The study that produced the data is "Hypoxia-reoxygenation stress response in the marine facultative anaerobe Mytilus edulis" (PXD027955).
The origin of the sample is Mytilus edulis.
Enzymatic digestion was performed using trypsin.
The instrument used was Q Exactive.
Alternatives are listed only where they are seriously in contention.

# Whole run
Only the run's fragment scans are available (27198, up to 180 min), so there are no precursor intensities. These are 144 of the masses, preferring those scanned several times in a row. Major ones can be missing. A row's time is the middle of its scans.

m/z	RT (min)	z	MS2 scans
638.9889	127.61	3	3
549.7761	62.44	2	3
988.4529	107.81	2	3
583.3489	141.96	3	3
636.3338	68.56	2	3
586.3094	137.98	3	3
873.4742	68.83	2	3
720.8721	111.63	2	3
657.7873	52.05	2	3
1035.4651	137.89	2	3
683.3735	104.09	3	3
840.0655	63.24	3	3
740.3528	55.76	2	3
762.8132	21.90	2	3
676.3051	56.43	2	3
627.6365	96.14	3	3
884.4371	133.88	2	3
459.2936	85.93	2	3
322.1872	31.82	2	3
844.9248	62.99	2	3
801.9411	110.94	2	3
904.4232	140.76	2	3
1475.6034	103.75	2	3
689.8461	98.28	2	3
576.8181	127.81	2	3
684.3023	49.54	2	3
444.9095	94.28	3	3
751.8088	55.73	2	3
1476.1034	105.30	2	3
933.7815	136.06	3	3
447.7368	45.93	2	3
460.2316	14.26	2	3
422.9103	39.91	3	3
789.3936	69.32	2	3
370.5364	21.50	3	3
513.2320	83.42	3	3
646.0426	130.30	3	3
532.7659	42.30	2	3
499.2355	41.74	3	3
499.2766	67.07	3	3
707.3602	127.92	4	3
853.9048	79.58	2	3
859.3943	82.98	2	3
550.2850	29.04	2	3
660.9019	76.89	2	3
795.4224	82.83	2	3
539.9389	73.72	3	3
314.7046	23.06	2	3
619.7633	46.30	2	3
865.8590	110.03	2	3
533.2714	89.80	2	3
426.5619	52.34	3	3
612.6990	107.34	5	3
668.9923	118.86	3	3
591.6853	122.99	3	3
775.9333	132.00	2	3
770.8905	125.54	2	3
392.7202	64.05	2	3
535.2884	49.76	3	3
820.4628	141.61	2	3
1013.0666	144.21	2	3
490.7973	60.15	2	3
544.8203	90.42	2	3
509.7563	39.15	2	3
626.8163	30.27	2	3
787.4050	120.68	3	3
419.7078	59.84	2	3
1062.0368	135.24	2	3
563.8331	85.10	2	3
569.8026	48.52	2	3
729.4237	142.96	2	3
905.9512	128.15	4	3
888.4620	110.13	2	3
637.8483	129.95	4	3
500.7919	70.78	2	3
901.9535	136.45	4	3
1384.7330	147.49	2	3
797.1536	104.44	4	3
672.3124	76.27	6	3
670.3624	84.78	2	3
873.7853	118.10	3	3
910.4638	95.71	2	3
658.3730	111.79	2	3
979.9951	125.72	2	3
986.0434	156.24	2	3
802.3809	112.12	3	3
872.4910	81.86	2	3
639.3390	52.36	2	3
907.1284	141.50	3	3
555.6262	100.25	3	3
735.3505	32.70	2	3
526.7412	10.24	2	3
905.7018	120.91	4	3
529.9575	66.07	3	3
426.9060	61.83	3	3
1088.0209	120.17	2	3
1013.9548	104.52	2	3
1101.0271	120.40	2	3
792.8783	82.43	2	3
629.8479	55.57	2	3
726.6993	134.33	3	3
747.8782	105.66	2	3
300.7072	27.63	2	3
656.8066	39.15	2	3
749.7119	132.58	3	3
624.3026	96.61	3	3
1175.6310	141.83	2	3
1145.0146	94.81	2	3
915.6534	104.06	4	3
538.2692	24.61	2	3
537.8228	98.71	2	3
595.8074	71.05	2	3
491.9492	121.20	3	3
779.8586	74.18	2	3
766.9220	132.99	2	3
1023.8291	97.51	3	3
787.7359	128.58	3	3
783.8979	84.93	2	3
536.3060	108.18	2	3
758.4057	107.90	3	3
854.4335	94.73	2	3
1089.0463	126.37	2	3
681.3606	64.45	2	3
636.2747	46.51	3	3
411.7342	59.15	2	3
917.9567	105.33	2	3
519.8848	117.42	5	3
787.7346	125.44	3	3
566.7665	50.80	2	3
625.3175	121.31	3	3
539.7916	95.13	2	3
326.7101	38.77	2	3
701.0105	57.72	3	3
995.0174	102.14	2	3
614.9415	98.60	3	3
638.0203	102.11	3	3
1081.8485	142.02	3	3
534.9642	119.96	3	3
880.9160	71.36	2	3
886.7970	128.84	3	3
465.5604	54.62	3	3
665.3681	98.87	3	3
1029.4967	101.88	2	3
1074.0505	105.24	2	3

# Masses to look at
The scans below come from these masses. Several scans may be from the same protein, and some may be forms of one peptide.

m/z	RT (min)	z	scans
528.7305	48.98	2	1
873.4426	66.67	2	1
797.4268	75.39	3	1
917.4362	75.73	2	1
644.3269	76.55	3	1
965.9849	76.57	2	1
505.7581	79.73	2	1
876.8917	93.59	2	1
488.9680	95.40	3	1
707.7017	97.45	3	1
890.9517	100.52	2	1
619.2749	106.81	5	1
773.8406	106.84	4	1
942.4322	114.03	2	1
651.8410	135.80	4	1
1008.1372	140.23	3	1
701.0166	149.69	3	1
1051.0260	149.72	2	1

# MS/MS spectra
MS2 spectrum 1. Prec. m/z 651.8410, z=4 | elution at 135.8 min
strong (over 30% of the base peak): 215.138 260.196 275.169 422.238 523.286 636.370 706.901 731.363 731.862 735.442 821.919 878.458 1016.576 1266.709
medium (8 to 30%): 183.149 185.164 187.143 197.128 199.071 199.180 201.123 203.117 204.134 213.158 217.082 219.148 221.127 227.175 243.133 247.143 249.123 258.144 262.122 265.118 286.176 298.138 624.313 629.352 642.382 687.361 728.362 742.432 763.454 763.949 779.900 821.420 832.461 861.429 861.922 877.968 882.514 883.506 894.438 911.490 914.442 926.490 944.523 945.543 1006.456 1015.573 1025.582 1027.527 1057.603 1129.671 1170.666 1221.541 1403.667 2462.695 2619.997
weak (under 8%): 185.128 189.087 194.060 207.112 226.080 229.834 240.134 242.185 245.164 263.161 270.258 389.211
Assigned peaks:
- y2 +GK, 204.13
- y3 +A, 275.17
- y4 +F, 422.24
- y5 +T, 523.29
- y6 +L, 636.37
- y7 +V, 735.44
- y8 +F, 882.51
- b2 +KL, 242.19
- b11^2, 624.31
- b13^2 +VD, 731.36
- b14^2 +P, 779.90
- b15^2 +Y, 861.43
- y3-NH3, 258.14
- y18-NH3^2, 1027.53
- b13^2 isotope, 731.86
Call: KLFGSDDNKELVDPYFVLTFAGK picked at isotope +1
Certainty: 0.99
Source protein: a variant or close relative of MYOF (MEDL_10205, A0A8S3QE80)

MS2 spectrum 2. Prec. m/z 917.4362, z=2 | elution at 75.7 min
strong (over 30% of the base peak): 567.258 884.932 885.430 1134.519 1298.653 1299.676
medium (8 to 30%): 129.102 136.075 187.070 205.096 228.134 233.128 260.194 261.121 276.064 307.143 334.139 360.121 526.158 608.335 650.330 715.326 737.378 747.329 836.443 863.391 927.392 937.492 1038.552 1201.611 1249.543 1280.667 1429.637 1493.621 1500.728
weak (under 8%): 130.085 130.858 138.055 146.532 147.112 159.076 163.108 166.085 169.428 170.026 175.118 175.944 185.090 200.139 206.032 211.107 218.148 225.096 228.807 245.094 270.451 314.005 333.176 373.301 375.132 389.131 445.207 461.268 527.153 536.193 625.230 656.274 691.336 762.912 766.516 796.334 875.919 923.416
Assigned peaks:
- y1 +K, 147.11
- y3 +GE, 333.18
- y4 +K, 461.27
- y5 +F, 608.34
- y6 +E, 737.38
- y7 +V, 836.44
- y8 +T, 937.49
- y9 +T, 1038.55
- y10 +Y, 1201.61
- y11 +P, 1298.65
- y13 +SD, 1500.73
- b2 +FG, 205.10
- b3 +E, 334.14
- b5 +SD, 536.19
- y1-H2O, 129.10
- y1-NH3, 130.09
- y11-H2O, 1280.67
- GESD internal, 389.13
- immonium Y, 136.08
Call: FGESDPYTTVEFKGEK
Certainty: 0.90
Source protein: MYOF (MEDL_10205, A0A8S3QE80)

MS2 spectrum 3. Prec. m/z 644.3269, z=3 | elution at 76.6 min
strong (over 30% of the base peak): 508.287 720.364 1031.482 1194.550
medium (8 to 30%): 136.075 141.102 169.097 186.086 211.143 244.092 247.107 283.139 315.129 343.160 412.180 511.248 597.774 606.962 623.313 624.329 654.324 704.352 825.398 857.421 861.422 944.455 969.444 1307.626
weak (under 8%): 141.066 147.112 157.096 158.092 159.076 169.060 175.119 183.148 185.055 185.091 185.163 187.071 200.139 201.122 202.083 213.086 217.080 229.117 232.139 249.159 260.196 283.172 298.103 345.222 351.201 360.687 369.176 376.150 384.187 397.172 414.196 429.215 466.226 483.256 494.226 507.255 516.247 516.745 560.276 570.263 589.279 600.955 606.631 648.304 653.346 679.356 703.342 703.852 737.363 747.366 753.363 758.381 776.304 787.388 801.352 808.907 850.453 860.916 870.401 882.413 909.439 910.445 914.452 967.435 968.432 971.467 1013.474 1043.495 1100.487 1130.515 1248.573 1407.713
Assigned peaks:
- y1 +R, 175.12
- y2 +G, 232.14
- y3 +I, 345.22
- y4 +Y, 508.29
- y5 +D, 623.31
- y6 +P, 720.36
- y6^2, 360.69
- y7 +H, 857.42
- y7^2, 429.22
- y8 +S, 944.46
- y9 +S, 1031.48
- y9^2, 516.25
- y10 +Y, 1194.55
- y10^2, 597.77
- y11 +L, 1307.63
- y11^2, 654.32
- y12^2 +V, 703.85
- y14^2 +NE, 825.40
- y15^2 +A, 860.92
- y16^2 +P, 909.44
- y16^3, 606.63
- b2 +IP, 211.14
- b6, 624.33
- y1-NH3, 158.09
- y6-NH3, 703.34
- y9-H2O, 1013.47
- b5-H2O, 507.26
- b16-NH3^2, 870.40
- a2, 183.15
- PA-CO internal, 141.10
- PA internal, 169.10
- PD-CO internal, 185.09
- AN internal, 186.09
- EV-CO internal, 201.12
- PD internal, 213.09
- EV internal, 229.12
- NE internal, 244.09
- PAN internal, 283.14
- ANE internal, 315.13
- NEV internal, 343.16
- PDY internal, 376.15
- PANE internal, 412.18
- ANEV internal, 414.20
- PANEV internal, 511.25
- immonium Y, 136.08
- y9^2 isotope, 516.75
- y12^2 isotope, 704.35
- y15^2 isotope, 861.42
Call: IPANEVLYSSHPDYIGR
Certainty: 0.99
Source protein: MYOF (MEDL_10205, A0A8S3QE80)

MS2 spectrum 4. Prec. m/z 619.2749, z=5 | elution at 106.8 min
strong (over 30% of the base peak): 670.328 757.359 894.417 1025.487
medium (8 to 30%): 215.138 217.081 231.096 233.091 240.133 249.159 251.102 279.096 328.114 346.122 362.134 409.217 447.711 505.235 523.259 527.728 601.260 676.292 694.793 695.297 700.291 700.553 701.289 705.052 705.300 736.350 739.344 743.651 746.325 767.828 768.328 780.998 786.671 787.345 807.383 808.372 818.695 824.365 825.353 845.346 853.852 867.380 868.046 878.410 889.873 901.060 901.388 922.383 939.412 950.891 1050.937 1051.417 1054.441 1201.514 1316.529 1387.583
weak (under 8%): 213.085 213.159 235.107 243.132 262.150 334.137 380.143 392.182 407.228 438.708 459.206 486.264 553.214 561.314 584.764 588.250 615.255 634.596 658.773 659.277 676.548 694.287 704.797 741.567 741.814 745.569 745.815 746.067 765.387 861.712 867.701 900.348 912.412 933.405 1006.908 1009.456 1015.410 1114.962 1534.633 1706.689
Assigned peaks:
- y2 +SR, 262.15
- y3 +F, 409.22
- y4 +N, 523.26
- y5 +F, 670.33
- y6 +S, 757.36
- y7 +H, 894.42
- y7^2, 447.71
- y8 +C[Carbamidomethyl], 1054.44
- y8^2, 527.73
- y9 +F, 1201.51
- y9^2, 601.26
- y10 +D, 1316.53
- y10^2, 658.77
- y11 +A, 1387.58
- y11^2, 694.29
- y12 +F, 1534.63
- y12^2, 767.83
- y13^2 +D, 825.35
- y14 +G, 1706.69
- y14^2, 853.85
- y15^2 +H, 922.38
- y15^3, 615.26
- y16^2 +G, 950.89
- y17^2 +E, 1015.41
- y18^2 +A, 1050.94
- y19^2 +K, 1114.96
- y19^3, 743.65
- y20^3 +E, 786.67
- y21^3 +L, 824.37
- y22^3 +E, 867.38
- y23^3 +T, 901.06
- y24^3 +D, 939.41
- b3 +IYD, 392.18
- y6-H2O, 739.34
- y7-H2O^2, 438.71
- y14-NH3^2, 845.35
- y17-NH3^2, 1006.91
- a2, 249.16
- TE-H2O internal, 213.09
- EL-CO internal, 215.14
- DT internal, 217.08
- TE internal, 231.10
- SF internal, 235.11
- EL internal, 243.13
- YD-CO internal, 251.10
- YD internal, 279.10
- DTE-H2O internal, 328.11
- DFA internal, 334.14
- DTE internal, 346.12
- YDT-H2O internal, 362.13
- YDT internal, 380.14
- DTEL internal, 459.21
- y10^2 isotope, 659.28
- y12^2 isotope, 768.33
- y23^3 isotope, 901.39
Call: IYDTELEKAEGHGDFADFC[Carbamidomethyl]HSFNFSR
Certainty: 0.99
Source protein: MYOF (MEDL_10205, A0A8S3QE80)

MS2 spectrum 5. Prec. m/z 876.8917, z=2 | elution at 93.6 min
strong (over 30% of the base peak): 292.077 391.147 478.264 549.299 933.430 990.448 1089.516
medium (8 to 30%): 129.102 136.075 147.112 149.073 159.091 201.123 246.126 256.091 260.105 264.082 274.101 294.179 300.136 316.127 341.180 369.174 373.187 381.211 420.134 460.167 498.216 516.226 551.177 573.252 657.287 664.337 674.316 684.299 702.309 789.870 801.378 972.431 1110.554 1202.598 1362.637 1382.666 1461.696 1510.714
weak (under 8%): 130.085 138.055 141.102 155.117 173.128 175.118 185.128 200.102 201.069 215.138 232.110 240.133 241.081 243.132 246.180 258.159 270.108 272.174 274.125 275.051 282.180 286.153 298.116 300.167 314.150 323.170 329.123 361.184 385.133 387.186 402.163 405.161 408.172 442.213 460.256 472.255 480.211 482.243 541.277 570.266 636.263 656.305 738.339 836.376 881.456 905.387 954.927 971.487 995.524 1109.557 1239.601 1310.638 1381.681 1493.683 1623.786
Assigned peaks:
- y1 +K, 147.11
- y2 +F, 294.18
- y3 +S, 381.21
- y4 +P, 478.26
- y5 +A, 549.30
- y6 +D, 664.34
- y8 +GD, 836.38
- y9 +P, 933.43
- y10 +G, 990.45
- y11 +V, 1089.52
- y12 +I, 1202.60
- y13 +C[Carbamidomethyl], 1362.64
- y14 +V, 1461.70
- b2 +MC[Carbamidomethyl], 292.08
- b3 +V, 391.15
- b4 +C[Carbamidomethyl], 551.18
- y1-H2O, 129.10
- y1-NH3, 130.09
- y4-H2O, 460.26
- y10-H2O, 972.43
- a2, 264.08
- C[Carbamidomethyl]V-CO internal, 232.11
- C[Carbamidomethyl]V internal, 260.11
- PGD internal, 270.11
- VC[Carbamidomethyl]I internal, 373.19
- PGDD internal, 385.13
- C[Carbamidomethyl]VC[Carbamidomethyl] internal, 420.13
- VC[Carbamidomethyl]IV internal, 472.26
Call: MC[Carbamidomethyl]VC[Carbamidomethyl]IVGPGDDAPSFK
Certainty: 0.99
Source protein: MYOF (MEDL_10205, A0A8S3QE80)

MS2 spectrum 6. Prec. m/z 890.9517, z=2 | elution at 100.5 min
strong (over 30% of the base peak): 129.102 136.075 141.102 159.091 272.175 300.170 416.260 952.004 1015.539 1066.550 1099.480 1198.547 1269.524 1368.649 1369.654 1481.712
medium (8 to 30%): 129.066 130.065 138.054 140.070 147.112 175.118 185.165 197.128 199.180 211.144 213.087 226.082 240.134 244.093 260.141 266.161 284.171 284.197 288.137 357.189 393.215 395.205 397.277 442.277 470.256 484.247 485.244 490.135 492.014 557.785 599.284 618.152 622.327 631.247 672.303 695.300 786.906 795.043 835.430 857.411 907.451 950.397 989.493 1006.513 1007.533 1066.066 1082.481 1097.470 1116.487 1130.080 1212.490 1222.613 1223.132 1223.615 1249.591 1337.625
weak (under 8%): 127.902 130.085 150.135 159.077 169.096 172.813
Assigned peaks:
- y1 +K, 147.11
- y2 +H, 284.17
- y8, 1099.48
- y9 +V, 1198.55
- y11 +GL, 1368.65
- b2 +IW, 300.17
- y1-H2O, 129.10
- y1-NH3, 130.09
- y2-H2O, 266.16
- a2, 272.18
- LGL internal, 284.20
- WLG internal, 357.19
- immonium W, 159.09
- y11 isotope, 1369.65
Call: IWLGLVNEEQEWHK
Certainty: 0.99
Source protein: MYOF (MEDL_10205, A0A8S3QE80)

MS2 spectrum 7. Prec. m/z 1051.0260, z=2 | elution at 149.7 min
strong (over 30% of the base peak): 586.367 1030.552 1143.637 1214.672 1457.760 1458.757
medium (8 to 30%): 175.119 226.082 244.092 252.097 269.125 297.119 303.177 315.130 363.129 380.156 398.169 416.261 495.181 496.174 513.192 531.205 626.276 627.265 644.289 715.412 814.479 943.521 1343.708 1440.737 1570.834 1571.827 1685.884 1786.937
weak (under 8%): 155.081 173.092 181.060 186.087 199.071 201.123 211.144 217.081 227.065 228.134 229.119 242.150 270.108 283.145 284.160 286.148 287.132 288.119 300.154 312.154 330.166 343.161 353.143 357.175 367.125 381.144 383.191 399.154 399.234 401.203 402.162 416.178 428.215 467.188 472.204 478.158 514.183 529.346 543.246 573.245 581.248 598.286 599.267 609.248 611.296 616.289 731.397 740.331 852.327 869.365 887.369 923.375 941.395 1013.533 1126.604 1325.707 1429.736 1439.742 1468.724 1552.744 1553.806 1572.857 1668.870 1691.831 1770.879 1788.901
Assigned peaks:
- y1 +R, 175.12
- y2 +Q, 303.18
- y3 +L, 416.26
- y4 +I, 529.35
- y5 +G, 586.37
- y6 +E, 715.41
- y7 +V, 814.48
- y8 +E, 943.52
- y9 +S, 1030.55
- y10 +I, 1143.64
- y11 +A, 1214.67
- y12 +E, 1343.71
- y13 +N, 1457.76
- y14 +I, 1570.83
- y15 +D, 1685.88
- b2 +EN, 244.09
- b3 +A, 315.13
- b4 +T, 416.18
- b5 +D, 531.21
- b6 +I, 644.29
- b8 +NE, 887.37
- y2-NH3, 286.15
- y3-NH3, 399.23
- y9-NH3, 1013.53
- y10-NH3, 1126.60
- y12-H2O, 1325.71
- y13-H2O, 1439.74
- y13-NH3, 1440.74
- y14-NH3, 1553.81
- b2-H2O, 226.08
- b2-NH3, 227.07
- b3-H2O, 297.12
- b4-H2O, 398.17
- b4-NH3, 399.15
- b5-H2O, 513.19
- b5-NH3, 514.18
- b6-H2O, 626.28
- b6-NH3, 627.27
- b8-H2O, 869.37
- a3, 287.13
- a6, 616.29
- AT-H2O internal, 155.08
- AT internal, 173.09
- NA internal, 186.09
- TD-H2O internal, 199.07
- IS internal, 201.12
- TD internal, 217.08
- IN internal, 228.13
- DI internal, 229.12
- LQ internal, 242.15
- ATD-H2O internal, 270.11
- ATD internal, 288.12
- EGI internal, 300.15
- TDI-H2O internal, 312.15
- TDI internal, 330.17
- DIN internal, 343.16
- INE internal, 357.18
- ATDI internal, 401.20
- NATD internal, 402.16
- INEA internal, 428.22
- DINE internal, 472.20
- y13 isotope, 1458.76
- y14 isotope, 1571.83
Call: ENATDINEAISEVEGILQR
Certainty: 0.99
Source protein: MYOF (MEDL_10205, A0A8S3QE80)

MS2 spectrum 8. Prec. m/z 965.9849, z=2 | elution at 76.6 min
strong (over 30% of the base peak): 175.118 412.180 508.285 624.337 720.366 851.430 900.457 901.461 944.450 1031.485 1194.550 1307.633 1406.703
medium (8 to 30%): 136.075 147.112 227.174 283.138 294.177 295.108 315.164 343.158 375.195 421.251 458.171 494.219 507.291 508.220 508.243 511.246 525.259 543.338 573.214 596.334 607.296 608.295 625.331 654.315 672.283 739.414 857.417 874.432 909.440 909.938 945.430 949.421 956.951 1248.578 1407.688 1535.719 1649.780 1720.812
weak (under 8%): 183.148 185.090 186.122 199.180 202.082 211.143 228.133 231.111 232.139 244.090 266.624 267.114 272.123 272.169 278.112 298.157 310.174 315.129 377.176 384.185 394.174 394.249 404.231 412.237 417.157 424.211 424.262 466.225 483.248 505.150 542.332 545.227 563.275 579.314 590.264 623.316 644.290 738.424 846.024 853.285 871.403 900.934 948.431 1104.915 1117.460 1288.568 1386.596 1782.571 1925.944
The same neutral mass as scan 3, in a different charge state and at about the same time. The peaks in common include scan 3's y6, y7, y8, y9, y10, y11, y11^2 and y16^2.
Assigned peaks:
- y1 +R, 175.12
- y2 +G, 232.14
- y4 +YI, 508.29
- y5 +D, 623.32
- y6 +P, 720.37
- y7 +H, 857.42
- y8 +S, 944.45
- y9 +S, 1031.49
- y10 +Y, 1194.55
- y11 +L, 1307.63
- y11^2, 654.32
- y12 +V, 1406.70
- y13 +E, 1535.72
- y14 +N, 1649.78
- y15 +A, 1720.81
- y16^2 +P, 909.44
- b2 +IP, 211.14
- b5 +ANE, 525.26
- b6 +V, 624.34
- y16-NH3^2, 900.93
- b5-NH3, 508.24
- b6-NH3, 607.30
- a2, 183.15
- a6, 596.33
- NE internal, 244.09
- PAN internal, 283.14
- ANE internal, 315.13
- NEV internal, 343.16
- PANE internal, 412.18
- PANEV internal, 511.25
- immonium Y, 136.08
- y16^2 isotope, 909.94
Call: IPANEVLYSSHPDYIGR
Certainty: 0.99
Source protein: MYOF (MEDL_10205, A0A8S3QE80)

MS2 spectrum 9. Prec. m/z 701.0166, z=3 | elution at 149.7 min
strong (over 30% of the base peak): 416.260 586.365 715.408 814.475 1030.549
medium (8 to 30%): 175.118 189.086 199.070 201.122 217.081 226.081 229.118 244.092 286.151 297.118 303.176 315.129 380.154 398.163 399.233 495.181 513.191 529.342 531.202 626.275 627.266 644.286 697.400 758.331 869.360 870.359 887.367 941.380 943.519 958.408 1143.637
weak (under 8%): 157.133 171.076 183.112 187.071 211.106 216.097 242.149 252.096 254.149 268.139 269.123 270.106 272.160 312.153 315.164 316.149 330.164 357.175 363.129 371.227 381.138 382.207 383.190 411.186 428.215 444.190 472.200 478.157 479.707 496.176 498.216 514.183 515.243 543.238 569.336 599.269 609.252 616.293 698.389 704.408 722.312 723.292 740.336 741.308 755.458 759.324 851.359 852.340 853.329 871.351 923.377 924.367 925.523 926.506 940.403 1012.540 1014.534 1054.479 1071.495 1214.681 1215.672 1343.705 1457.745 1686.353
Same neutral mass as scan 7, in a different charge state and at about the same time. The peaks in common include scan 7's y5, y6, y7, y8, y9, y10, y12 and y13.
Assigned peaks:
- y1 +R, 175.12
- y2 +Q, 303.18
- y3 +L, 416.26
- y4 +I, 529.34
- y5 +G, 586.37
- y6 +E, 715.41
- y7 +V, 814.48
- y8 +E, 943.52
- y9 +S, 1030.55
- y10 +I, 1143.64
- y12 +EA, 1343.71
- y13 +N, 1457.75
- b2 +EN, 244.09
- b3 +A, 315.13
- b5 +TD, 531.20
- b6 +I, 644.29
- b7 +N, 758.33
- b8 +E, 887.37
- b9 +A, 958.41
- b10 +I, 1071.50
- y2-NH3, 286.15
- y3-NH3, 399.23
- y5-NH3, 569.34
- y6-H2O, 697.40
- y9-H2O, 1012.54
- b2-H2O, 226.08
- b3-H2O, 297.12
- b4-H2O, 398.16
- b5-H2O, 513.19
- b6-H2O, 626.28
- b6-NH3, 627.27
- b7-NH3, 741.31
- b8-H2O, 869.36
- b9-H2O, 940.40
- b9-NH3, 941.38
- a2, 216.10
- a6, 616.29
- IS-H2O internal, 183.11
- EG internal, 187.07
- TD-CO internal, 189.09
- TD-H2O internal, 199.07
- IS internal, 201.12
- TD internal, 217.08
- DI internal, 229.12
- LQ internal, 242.15
- AIS-H2O internal, 254.15
- AIS internal, 272.16
- TDI-H2O internal, 312.15
- SEV internal, 316.15
- TDI internal, 330.16
- INE internal, 357.18
- INEA internal, 428.22
- DINE internal, 472.20
- b8-H2O isotope, 870.36
Call: ENATDINEAISEVEGILQR
Certainty: 0.99
Source protein: MYOF (MEDL_10205, A0A8S3QE80)

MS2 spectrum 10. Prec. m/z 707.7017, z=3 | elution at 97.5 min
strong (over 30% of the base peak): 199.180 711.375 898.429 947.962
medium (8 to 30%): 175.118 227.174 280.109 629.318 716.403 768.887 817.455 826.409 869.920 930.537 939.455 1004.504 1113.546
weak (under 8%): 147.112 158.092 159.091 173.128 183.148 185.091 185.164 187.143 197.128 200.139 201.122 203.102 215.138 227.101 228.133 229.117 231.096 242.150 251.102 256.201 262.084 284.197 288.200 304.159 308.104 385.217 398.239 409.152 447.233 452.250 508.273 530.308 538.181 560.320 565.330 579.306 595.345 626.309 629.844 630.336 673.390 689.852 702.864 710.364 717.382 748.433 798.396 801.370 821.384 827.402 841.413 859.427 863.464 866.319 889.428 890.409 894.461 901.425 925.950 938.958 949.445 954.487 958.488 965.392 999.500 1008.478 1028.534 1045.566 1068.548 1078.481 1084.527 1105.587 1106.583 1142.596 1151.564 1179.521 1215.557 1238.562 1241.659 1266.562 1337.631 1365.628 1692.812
Assigned peaks:
- y1 +R, 175.12
- y2 +L, 288.20
- y4 +QN, 530.31
- y6 +SV, 716.40
- y7 +T, 817.46
- y8 +L, 930.54
- y9 +D, 1045.57
- y11^2 +GR, 629.84
- y12^2 +Y, 711.38
- y13^2 +D, 768.89
- y14^2 +D, 826.41
- y15^2 +S, 869.92
- y16^2 +G, 898.43
- y17^2 +V, 947.96
- y18^2 +L, 1004.50
- b2 +LL, 227.17
- y1-NH3, 158.09
- y3-NH3, 385.22
- y9-NH3, 1028.53
- y11-NH3, 1241.66
- y12-NH3^2, 702.86
- y16-H2O^2, 889.43
- y17-H2O^2, 938.96
- y17-NH3^2, 939.46
- a2, 199.18
- LT-CO internal, 187.14
- LT-H2O internal, 197.13
- VQ-CO internal, 200.14
- DL-CO internal, 201.12
- LT internal, 215.14
- VQ internal, 228.13
- DL internal, 229.12
Call: LLVGSDDYGRDLTSVQNLR
Certainty: 0.99
Source protein: SPTA (MEDL_68691, A0A8S3VJJ1)

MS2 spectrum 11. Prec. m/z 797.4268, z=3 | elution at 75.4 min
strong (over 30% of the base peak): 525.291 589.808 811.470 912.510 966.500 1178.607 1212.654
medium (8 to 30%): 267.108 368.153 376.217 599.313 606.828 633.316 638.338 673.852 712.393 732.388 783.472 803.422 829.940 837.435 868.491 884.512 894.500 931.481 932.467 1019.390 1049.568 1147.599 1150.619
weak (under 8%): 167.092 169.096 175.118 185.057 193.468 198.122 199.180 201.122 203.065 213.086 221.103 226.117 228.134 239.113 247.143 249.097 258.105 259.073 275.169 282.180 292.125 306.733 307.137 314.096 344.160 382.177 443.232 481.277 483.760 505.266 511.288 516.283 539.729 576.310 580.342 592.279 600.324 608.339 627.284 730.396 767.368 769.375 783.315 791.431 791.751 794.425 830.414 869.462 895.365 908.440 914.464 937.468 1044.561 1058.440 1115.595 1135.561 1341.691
Assigned peaks:
- y3 +GAK, 275.17
- y4 +T, 376.22
- y5 +E, 505.27
- y6 +Q, 633.32
- y7 +V, 732.39
- y8 +A, 803.42
- y9 +Q, 931.48
- y10 +I, 1044.56
- y11 +A, 1115.60
- y12 +P, 1212.65
- y12^2, 606.83
- y13 +E, 1341.69
- b5, 599.31
- b6 +L, 712.39
- b7 +V, 811.47
- b8 +T, 912.51
- b9 +H, 1049.57
- b9^2, 525.29
- b10 +E, 1178.61
- b10^2, 589.81
- b11^2 +P, 638.34
- b12^2 +A, 673.85
- b13^2 +I, 730.40
- b14^2 +Q, 794.43
- b15^2 +A, 829.94
- y2-NH3, 201.12
- y9-NH3, 914.46
- b8-H2O, 894.50
- b9-H2O^2, 516.28
- a7, 783.47
- a8, 884.51
- a10, 1150.62
- precursor-NH3^3, 791.75
- PA internal, 169.10
- TH-H2O internal, 221.10
- VQ internal, 228.13
- TH internal, 239.11
- HE-H2O internal, 249.10
- QE internal, 258.11
- HE internal, 267.11
- PAI internal, 282.18
- THE internal, 368.15
- PAIQA internal, 481.28
- PAIQAV internal, 580.34
Call: RLEAELVTHEPAIQAVQETGAK
Certainty: 0.99
Source protein: SPTA (MEDL_68691, A0A8S3VJJ1)

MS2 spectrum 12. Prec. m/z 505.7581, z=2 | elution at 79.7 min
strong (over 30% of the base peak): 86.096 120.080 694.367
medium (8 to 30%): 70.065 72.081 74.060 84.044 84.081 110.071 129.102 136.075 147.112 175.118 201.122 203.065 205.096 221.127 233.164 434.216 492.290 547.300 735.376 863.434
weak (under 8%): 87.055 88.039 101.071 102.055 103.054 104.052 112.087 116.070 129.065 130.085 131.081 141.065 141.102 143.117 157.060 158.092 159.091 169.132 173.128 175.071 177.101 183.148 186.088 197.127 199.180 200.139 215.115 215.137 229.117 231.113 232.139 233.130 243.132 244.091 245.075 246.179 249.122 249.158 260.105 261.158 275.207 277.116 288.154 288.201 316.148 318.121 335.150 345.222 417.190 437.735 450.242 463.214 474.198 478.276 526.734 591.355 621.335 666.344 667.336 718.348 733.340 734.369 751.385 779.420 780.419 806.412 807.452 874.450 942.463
Assigned peaks:
- y1 +R, 175.12
- y2 +G, 232.14
- y3 +L, 345.22
- y4 +F, 492.29
- y5 +E, 621.34
- y6 +N, 735.38
- y7 +A, 806.41
- y8 +G, 863.43
- b2 +FG, 205.10
- y1-NH3, 158.09
- y2-NH3, 215.12
- y6-NH3, 718.35
- a2, 177.10
- immonium E-H2O, 84.04
- immonium L/I, 86.10
- immonium N, 87.06
- immonium E, 102.06
- immonium R-NH3, 112.09
- immonium F, 120.08
Call: FGANEFLGR
Certainty: 0.99
Source protein: MYOF (MEDL_10205, A0A8S3QE80)

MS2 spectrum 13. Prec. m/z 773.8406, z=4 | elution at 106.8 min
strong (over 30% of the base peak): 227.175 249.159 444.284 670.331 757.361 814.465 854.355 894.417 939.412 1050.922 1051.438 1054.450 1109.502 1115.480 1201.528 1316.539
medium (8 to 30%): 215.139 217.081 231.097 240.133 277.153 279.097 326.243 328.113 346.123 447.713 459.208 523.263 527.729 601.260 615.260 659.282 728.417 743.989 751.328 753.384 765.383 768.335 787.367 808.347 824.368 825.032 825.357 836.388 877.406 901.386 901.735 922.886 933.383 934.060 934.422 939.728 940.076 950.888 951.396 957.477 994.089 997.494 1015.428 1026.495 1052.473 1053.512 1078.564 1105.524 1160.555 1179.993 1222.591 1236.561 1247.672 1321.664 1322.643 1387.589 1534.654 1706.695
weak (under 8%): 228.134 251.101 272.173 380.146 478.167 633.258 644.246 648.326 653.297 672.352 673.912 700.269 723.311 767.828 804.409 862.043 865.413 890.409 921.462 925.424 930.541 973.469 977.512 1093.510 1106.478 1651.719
The same neutral mass as scan 4, at another charge and at about the same time. The peaks in common include that scan's y13^2, y14, y15^3, y16^2, y17^2, y18^2, y21^3 and y24^3.
Assigned peaks:
- y4, 523.26
- y5 +F, 670.33
- y6 +S, 757.36
- y7 +H, 894.42
- y7^2, 447.71
- y8 +C[Carbamidomethyl], 1054.45
- y8^2, 527.73
- y9 +F, 1201.53
- y9^2, 601.26
- y10 +D, 1316.54
- y11 +A, 1387.59
- y12 +F, 1534.65
- y12^2, 767.83
- y13^2 +D, 825.36
- y14 +G, 1706.70
- y15^3 +H, 615.26
- y16^2 +G, 950.89
- y17^2 +E, 1015.43
- y18^2 +A, 1050.92
- y21^3 +LEK, 824.37
- y24^3 +DTE, 939.41
- b2 +IY, 277.15
- b21^3, 808.35
- y5-NH3, 653.30
- y7-NH3, 877.41
- y19-NH3^2, 1106.48
- a2, 249.16
- DT internal, 217.08
- TE internal, 231.10
- YD-CO internal, 251.10
- YD internal, 279.10
- DTE-H2O internal, 328.11
- DTE internal, 346.12
- YDT internal, 380.15
- DTEL internal, 459.21
- y12^2 isotope, 768.34
Call: IYDTELEKAEGHGDFADFC[Carbamidomethyl]HSFNFSR
Certainty: 0.99
Source protein: MYOF (MEDL_10205, A0A8S3QE80)

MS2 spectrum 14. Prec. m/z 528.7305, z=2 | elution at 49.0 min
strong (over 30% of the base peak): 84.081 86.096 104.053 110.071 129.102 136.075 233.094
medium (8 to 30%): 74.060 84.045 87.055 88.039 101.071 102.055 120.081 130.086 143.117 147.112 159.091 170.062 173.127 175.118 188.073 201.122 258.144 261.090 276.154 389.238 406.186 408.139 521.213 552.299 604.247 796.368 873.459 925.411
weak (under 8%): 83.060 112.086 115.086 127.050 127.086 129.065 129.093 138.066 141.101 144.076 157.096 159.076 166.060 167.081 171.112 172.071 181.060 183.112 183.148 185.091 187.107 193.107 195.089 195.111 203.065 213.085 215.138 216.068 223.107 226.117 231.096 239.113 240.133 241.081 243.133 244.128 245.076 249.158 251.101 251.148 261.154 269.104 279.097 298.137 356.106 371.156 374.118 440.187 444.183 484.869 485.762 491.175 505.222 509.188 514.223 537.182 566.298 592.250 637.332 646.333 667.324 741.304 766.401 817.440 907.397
Assigned peaks:
- y1 +K, 147.11
- y2 +E, 276.15
- y3 +I, 389.24
- y4 +Y, 552.30
- y5 +D, 667.32
- y6 +E, 796.37
- y7 +E, 925.41
- b2 +ME, 261.09
- y1-H2O, 129.10
- y1-NH3, 130.09
- y2-H2O, 258.14
- y7-H2O, 907.40
- a2, 233.09
- EED-H2O internal, 356.11
- EED internal, 374.12
- EDY internal, 408.14
- EEDY internal, 537.18
- immonium E-H2O, 84.05
- immonium K-NH3, 84.08
- immonium L/I, 86.10
- immonium D, 88.04
- immonium E, 102.06
- immonium M, 104.05
- immonium Y, 136.08
Call: MEEDYIEK
Certainty: 0.99
Source protein: T-complex protein 1 subunit gamma (MEDL_60324, A0A8S3USK8)

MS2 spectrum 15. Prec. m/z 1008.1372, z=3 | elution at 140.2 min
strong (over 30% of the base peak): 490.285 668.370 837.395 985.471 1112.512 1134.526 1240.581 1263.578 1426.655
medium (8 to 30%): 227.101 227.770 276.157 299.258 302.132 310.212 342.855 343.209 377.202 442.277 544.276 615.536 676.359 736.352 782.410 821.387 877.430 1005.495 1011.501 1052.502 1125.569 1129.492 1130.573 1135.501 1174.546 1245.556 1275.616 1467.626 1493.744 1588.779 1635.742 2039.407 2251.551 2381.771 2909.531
Assigned peaks:
- y2 +EK, 276.16
- y3 +T, 377.20
- y4 +I, 490.29
- y5 +W, 676.36
- y8 +EEA, 1005.50
- y9 +E, 1134.53
- y10 +E, 1263.58
- b6, 736.35
- b7 +T, 837.40
- b9 +FQ, 1112.51
- b10 +Q, 1240.58
- y10-H2O, 1245.56
- b14-H2O^2, 821.39
- b19-NH3^2, 1129.49
Call: KLDESYTFQQFSANVEEEEAWITEK picked at isotope +1
Certainty: 0.65
Alternative assignments: KLDESYTFQQFSAN[Deamidated]VEEEEAWITEK 0.25
The 1 Da shift has two readings: isotope or deamidation.
Source protein: SPTA (MEDL_68691, A0A8S3VJJ1)

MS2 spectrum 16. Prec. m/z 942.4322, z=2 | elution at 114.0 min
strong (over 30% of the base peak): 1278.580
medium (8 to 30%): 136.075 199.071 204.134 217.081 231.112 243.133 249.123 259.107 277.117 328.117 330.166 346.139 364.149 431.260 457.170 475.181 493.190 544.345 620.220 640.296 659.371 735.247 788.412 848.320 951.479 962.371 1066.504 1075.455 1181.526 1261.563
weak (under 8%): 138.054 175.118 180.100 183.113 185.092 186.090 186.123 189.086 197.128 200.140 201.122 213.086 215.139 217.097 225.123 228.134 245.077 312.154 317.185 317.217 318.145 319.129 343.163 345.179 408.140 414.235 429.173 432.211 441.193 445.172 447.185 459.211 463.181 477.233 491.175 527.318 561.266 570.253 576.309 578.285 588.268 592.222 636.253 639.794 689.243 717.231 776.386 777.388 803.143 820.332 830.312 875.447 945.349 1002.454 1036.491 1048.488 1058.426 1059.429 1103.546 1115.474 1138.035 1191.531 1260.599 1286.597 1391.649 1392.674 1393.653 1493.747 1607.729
Assigned peaks:
- y2 +GK, 204.13
- y3 +L, 317.22
- y4 +N, 431.26
- y5 +L, 544.35
- y6 +D, 659.37
- y7 +E, 788.41
- y8 +Y, 951.48
- y9 +D, 1066.50
- y10 +D, 1181.53
- y11 +P, 1278.58
- y11^2, 639.79
- y14 +SEL, 1607.73
- b2 +EF, 277.12
- b3 +S, 364.15
- b4 +E, 493.19
- y2-H2O, 186.12
- y4-NH3, 414.24
- y5-NH3, 527.32
- y9-H2O, 1048.49
- y11-NH3, 1261.56
- b2-H2O, 259.11
- b3-H2O, 346.14
- b4-H2O, 475.18
- b5-H2O, 588.27
- a2, 249.12
- PD-CO internal, 185.09
- SE-CO internal, 189.09
- SE-H2O internal, 199.07
- LN-CO internal, 200.14
- PD internal, 213.09
- EL-CO internal, 215.14
- SE internal, 217.08
- EL-H2O internal, 225.12
- LN internal, 228.13
- EL internal, 243.13
- ED internal, 245.08
- SEL-H2O internal, 312.15
- SEL internal, 330.17
- DLN internal, 343.16
- DYE internal, 408.14
- LPDD internal, 441.19
- FSEL internal, 477.23
- PDDY internal, 491.18
- PDDYE internal, 620.22
- PDDYED internal, 735.25
- immonium Y, 136.08
- y11^2 isotope, 640.30
Call: EFSELPDDYEDLNLGK
Certainty: 0.99
Source protein: MYOF (MEDL_10205, A0A8S3QE80)

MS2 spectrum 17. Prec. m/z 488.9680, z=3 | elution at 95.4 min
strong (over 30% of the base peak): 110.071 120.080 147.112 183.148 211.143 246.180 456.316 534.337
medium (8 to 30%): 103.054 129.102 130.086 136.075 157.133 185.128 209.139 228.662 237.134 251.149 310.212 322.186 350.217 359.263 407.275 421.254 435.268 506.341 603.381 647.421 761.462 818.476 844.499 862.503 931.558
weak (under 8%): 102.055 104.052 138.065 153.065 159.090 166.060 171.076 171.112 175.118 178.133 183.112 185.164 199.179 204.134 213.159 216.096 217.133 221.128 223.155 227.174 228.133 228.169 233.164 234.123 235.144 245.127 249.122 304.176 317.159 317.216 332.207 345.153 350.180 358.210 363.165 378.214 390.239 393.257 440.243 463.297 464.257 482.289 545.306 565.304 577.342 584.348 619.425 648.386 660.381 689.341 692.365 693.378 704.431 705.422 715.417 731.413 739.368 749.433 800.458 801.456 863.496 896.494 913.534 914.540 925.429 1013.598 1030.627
Assigned peaks:
- y1 +K, 147.11
- y2 +V, 246.18
- y3 +I, 359.26
- y4 +P, 456.32
- y4^2, 228.66
- y5 +F, 603.38
- y6 +T, 704.43
- y7 +N, 818.48
- y8 +L, 931.56
- y9 +V, 1030.63
- y10^2 +H, 584.35
- b2 +LA, 185.13
- b4 +LH, 435.27
- b5 +V, 534.34
- b6 +L, 647.42
- b7 +N, 761.46
- b8 +T, 862.50
- y1-H2O, 129.10
- y1-NH3, 130.09
- y2-H2O, 228.17
- y7-H2O, 800.46
- y9-NH3, 1013.60
- b8-H2O, 844.50
- b10-NH3^2, 545.31
- a2, 157.13
- a4, 407.28
- a5, 506.34
- a6, 619.43
- PI-CO internal, 183.15
- VL-CO internal, 185.16
- HV-CO internal, 209.14
- PI internal, 211.14
- VL internal, 213.16
- NT internal, 216.10
- FP-CO internal, 217.13
- TF-CO internal, 221.13
- LH-CO internal, 223.16
- LN internal, 228.13
- HV internal, 237.13
- FP internal, 245.13
- TF internal, 249.12
- LH internal, 251.15
- PIV internal, 310.21
- ALH internal, 322.19
- NTF-H2O internal, 345.15
- LHV internal, 350.22
- FPI internal, 358.21
- NTF internal, 363.17
- ALHV internal, 421.25
- LHVL internal, 463.30
- HVLN internal, 464.26
- immonium H, 110.07
- immonium F, 120.08
Call: LALHVLNTFPIVK
Certainty: 0.99
Source protein: MYOF (MEDL_10205, A0A8S3QE80)

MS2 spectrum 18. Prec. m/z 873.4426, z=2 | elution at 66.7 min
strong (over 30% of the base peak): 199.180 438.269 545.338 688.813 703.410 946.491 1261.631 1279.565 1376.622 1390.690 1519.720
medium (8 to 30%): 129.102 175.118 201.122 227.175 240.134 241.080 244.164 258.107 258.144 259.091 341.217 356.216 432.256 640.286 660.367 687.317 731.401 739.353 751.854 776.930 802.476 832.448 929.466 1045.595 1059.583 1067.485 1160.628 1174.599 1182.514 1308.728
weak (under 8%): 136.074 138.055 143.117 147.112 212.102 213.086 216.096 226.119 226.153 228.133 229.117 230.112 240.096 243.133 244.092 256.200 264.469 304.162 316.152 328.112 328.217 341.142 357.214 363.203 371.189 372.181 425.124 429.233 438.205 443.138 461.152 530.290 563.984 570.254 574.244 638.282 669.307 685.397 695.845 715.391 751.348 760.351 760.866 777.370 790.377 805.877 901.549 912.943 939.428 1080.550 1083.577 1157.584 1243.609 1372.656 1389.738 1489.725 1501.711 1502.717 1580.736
Assigned peaks:
- y1 +R, 175.12
- y2 +E, 304.16
- y3 +K, 432.26
- y4 +I, 545.34
- y5 +D, 660.37
- y6 +A, 731.40
- y7 +T, 832.45
- y8 +N, 946.49
- y9 +I, 1059.58
- y9^2, 530.29
- y10 +D, 1174.60
- y11 +S, 1261.63
- y12 +E, 1390.69
- y12^2, 695.85
- y13 +E, 1519.72
- b2 +LI, 227.18
- b3 +E, 356.22
- b6 +ESD, 687.32
- y8-NH3, 929.47
- y10-NH3, 1157.58
- y11-H2O, 1243.61
- y12-H2O, 1372.66
- y13-H2O, 1501.71
- y13-H2O^2, 751.35
- y13-NH3^2, 751.85
- b6-H2O, 669.31
- a2, 199.18
- a3, 328.22
- DI-CO internal, 201.12
- NT internal, 216.10
- IN internal, 228.13
- DI internal, 229.12
- KE-H2O internal, 240.13
- EE-H2O internal, 241.08
- IE internal, 243.13
- KE internal, 258.14
- EE internal, 259.09
- SDI internal, 316.15
- DIK internal, 357.21
- EESD internal, 461.15
- y13-H2O isotope, 1502.72
Call: LIEESDINTADIKER
Certainty: 0.90
Source protein: SPTA (MEDL_68691, A0A8S3VJJ1)
Probable co-eluting peptide: QELPPDQAEYC[Carbamidomethyl]IQR (2+, m/z 873.91): b2 258.11, b3 371.19, y5 739.35, y7 939.43, y8 1067.49, y9 1182.51, y10 1279.57, y11 1376.62

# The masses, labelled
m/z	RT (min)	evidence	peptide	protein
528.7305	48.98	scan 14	MEEDYIEK	T-complex protein 1 subunit gamma (A0A8S3USK8)
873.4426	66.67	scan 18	LIEESDINTADIKER	SPTA (A0A8S3VJJ1)
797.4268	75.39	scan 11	RLEAELVTHEPAIQAVQETGAK	SPTA (A0A8S3VJJ1)
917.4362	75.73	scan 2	FGESDPYTTVEFKGEK	MYOF (A0A8S3QE80)
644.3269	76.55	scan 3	IPANEVLYSSHPDYIGR	MYOF (A0A8S3QE80)
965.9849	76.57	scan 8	IPANEVLYSSHPDYIGR	MYOF (A0A8S3QE80)
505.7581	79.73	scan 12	FGANEFLGR	MYOF (A0A8S3QE80)
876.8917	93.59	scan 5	MC[Carbamidomethyl]VC[Carbamidomethyl]IVGPGDDAPSFK	MYOF (A0A8S3QE80)
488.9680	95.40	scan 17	LALHVLNTFPIVK	MYOF (A0A8S3QE80)
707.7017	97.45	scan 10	LLVGSDDYGRDLTSVQNLR	SPTA (A0A8S3VJJ1)
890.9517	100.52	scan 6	IWLGLVNEEQEWHK	MYOF (A0A8S3QE80)
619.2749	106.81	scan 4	IYDTELEKAEGHGDFADFC[Carbamidomethyl]HSFNFSR	MYOF (A0A8S3QE80)
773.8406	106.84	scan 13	IYDTELEKAEGHGDFADFC[Carbamidomethyl]HSFNFSR	MYOF (A0A8S3QE80)
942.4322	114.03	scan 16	EFSELPDDYEDLNLGK	MYOF (A0A8S3QE80)
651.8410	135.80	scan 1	KLFGSDDNKELVDPYFVLTFAGK picked at isotope +1	a variant or close relative of MYOF (A0A8S3QE80)
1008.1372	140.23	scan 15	KLDESYTFQQFSANVEEEEAWITEK picked at isotope +1 (uncertain)	SPTA (A0A8S3VJJ1)
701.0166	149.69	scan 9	ENATDINEAISEVEGILQR	MYOF (A0A8S3QE80)
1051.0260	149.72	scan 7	ENATDINEAISEVEGILQR	MYOF (A0A8S3QE80)

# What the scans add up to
- Scans 1, 2, 3, 4, 5, 6, 7, 8, 9, 12, 13, 16 and 17: 10 peptides of MYOF (MEDL_10205, A0A8S3QE80) or of its close relatives.
- Scans 10, 11, 15 and 18: 4 peptides of SPTA (MEDL_68691, A0A8S3VJJ1). These scans cover residues 1664-1682, 1687-1723 and 1744-1768 of its 1787 residues.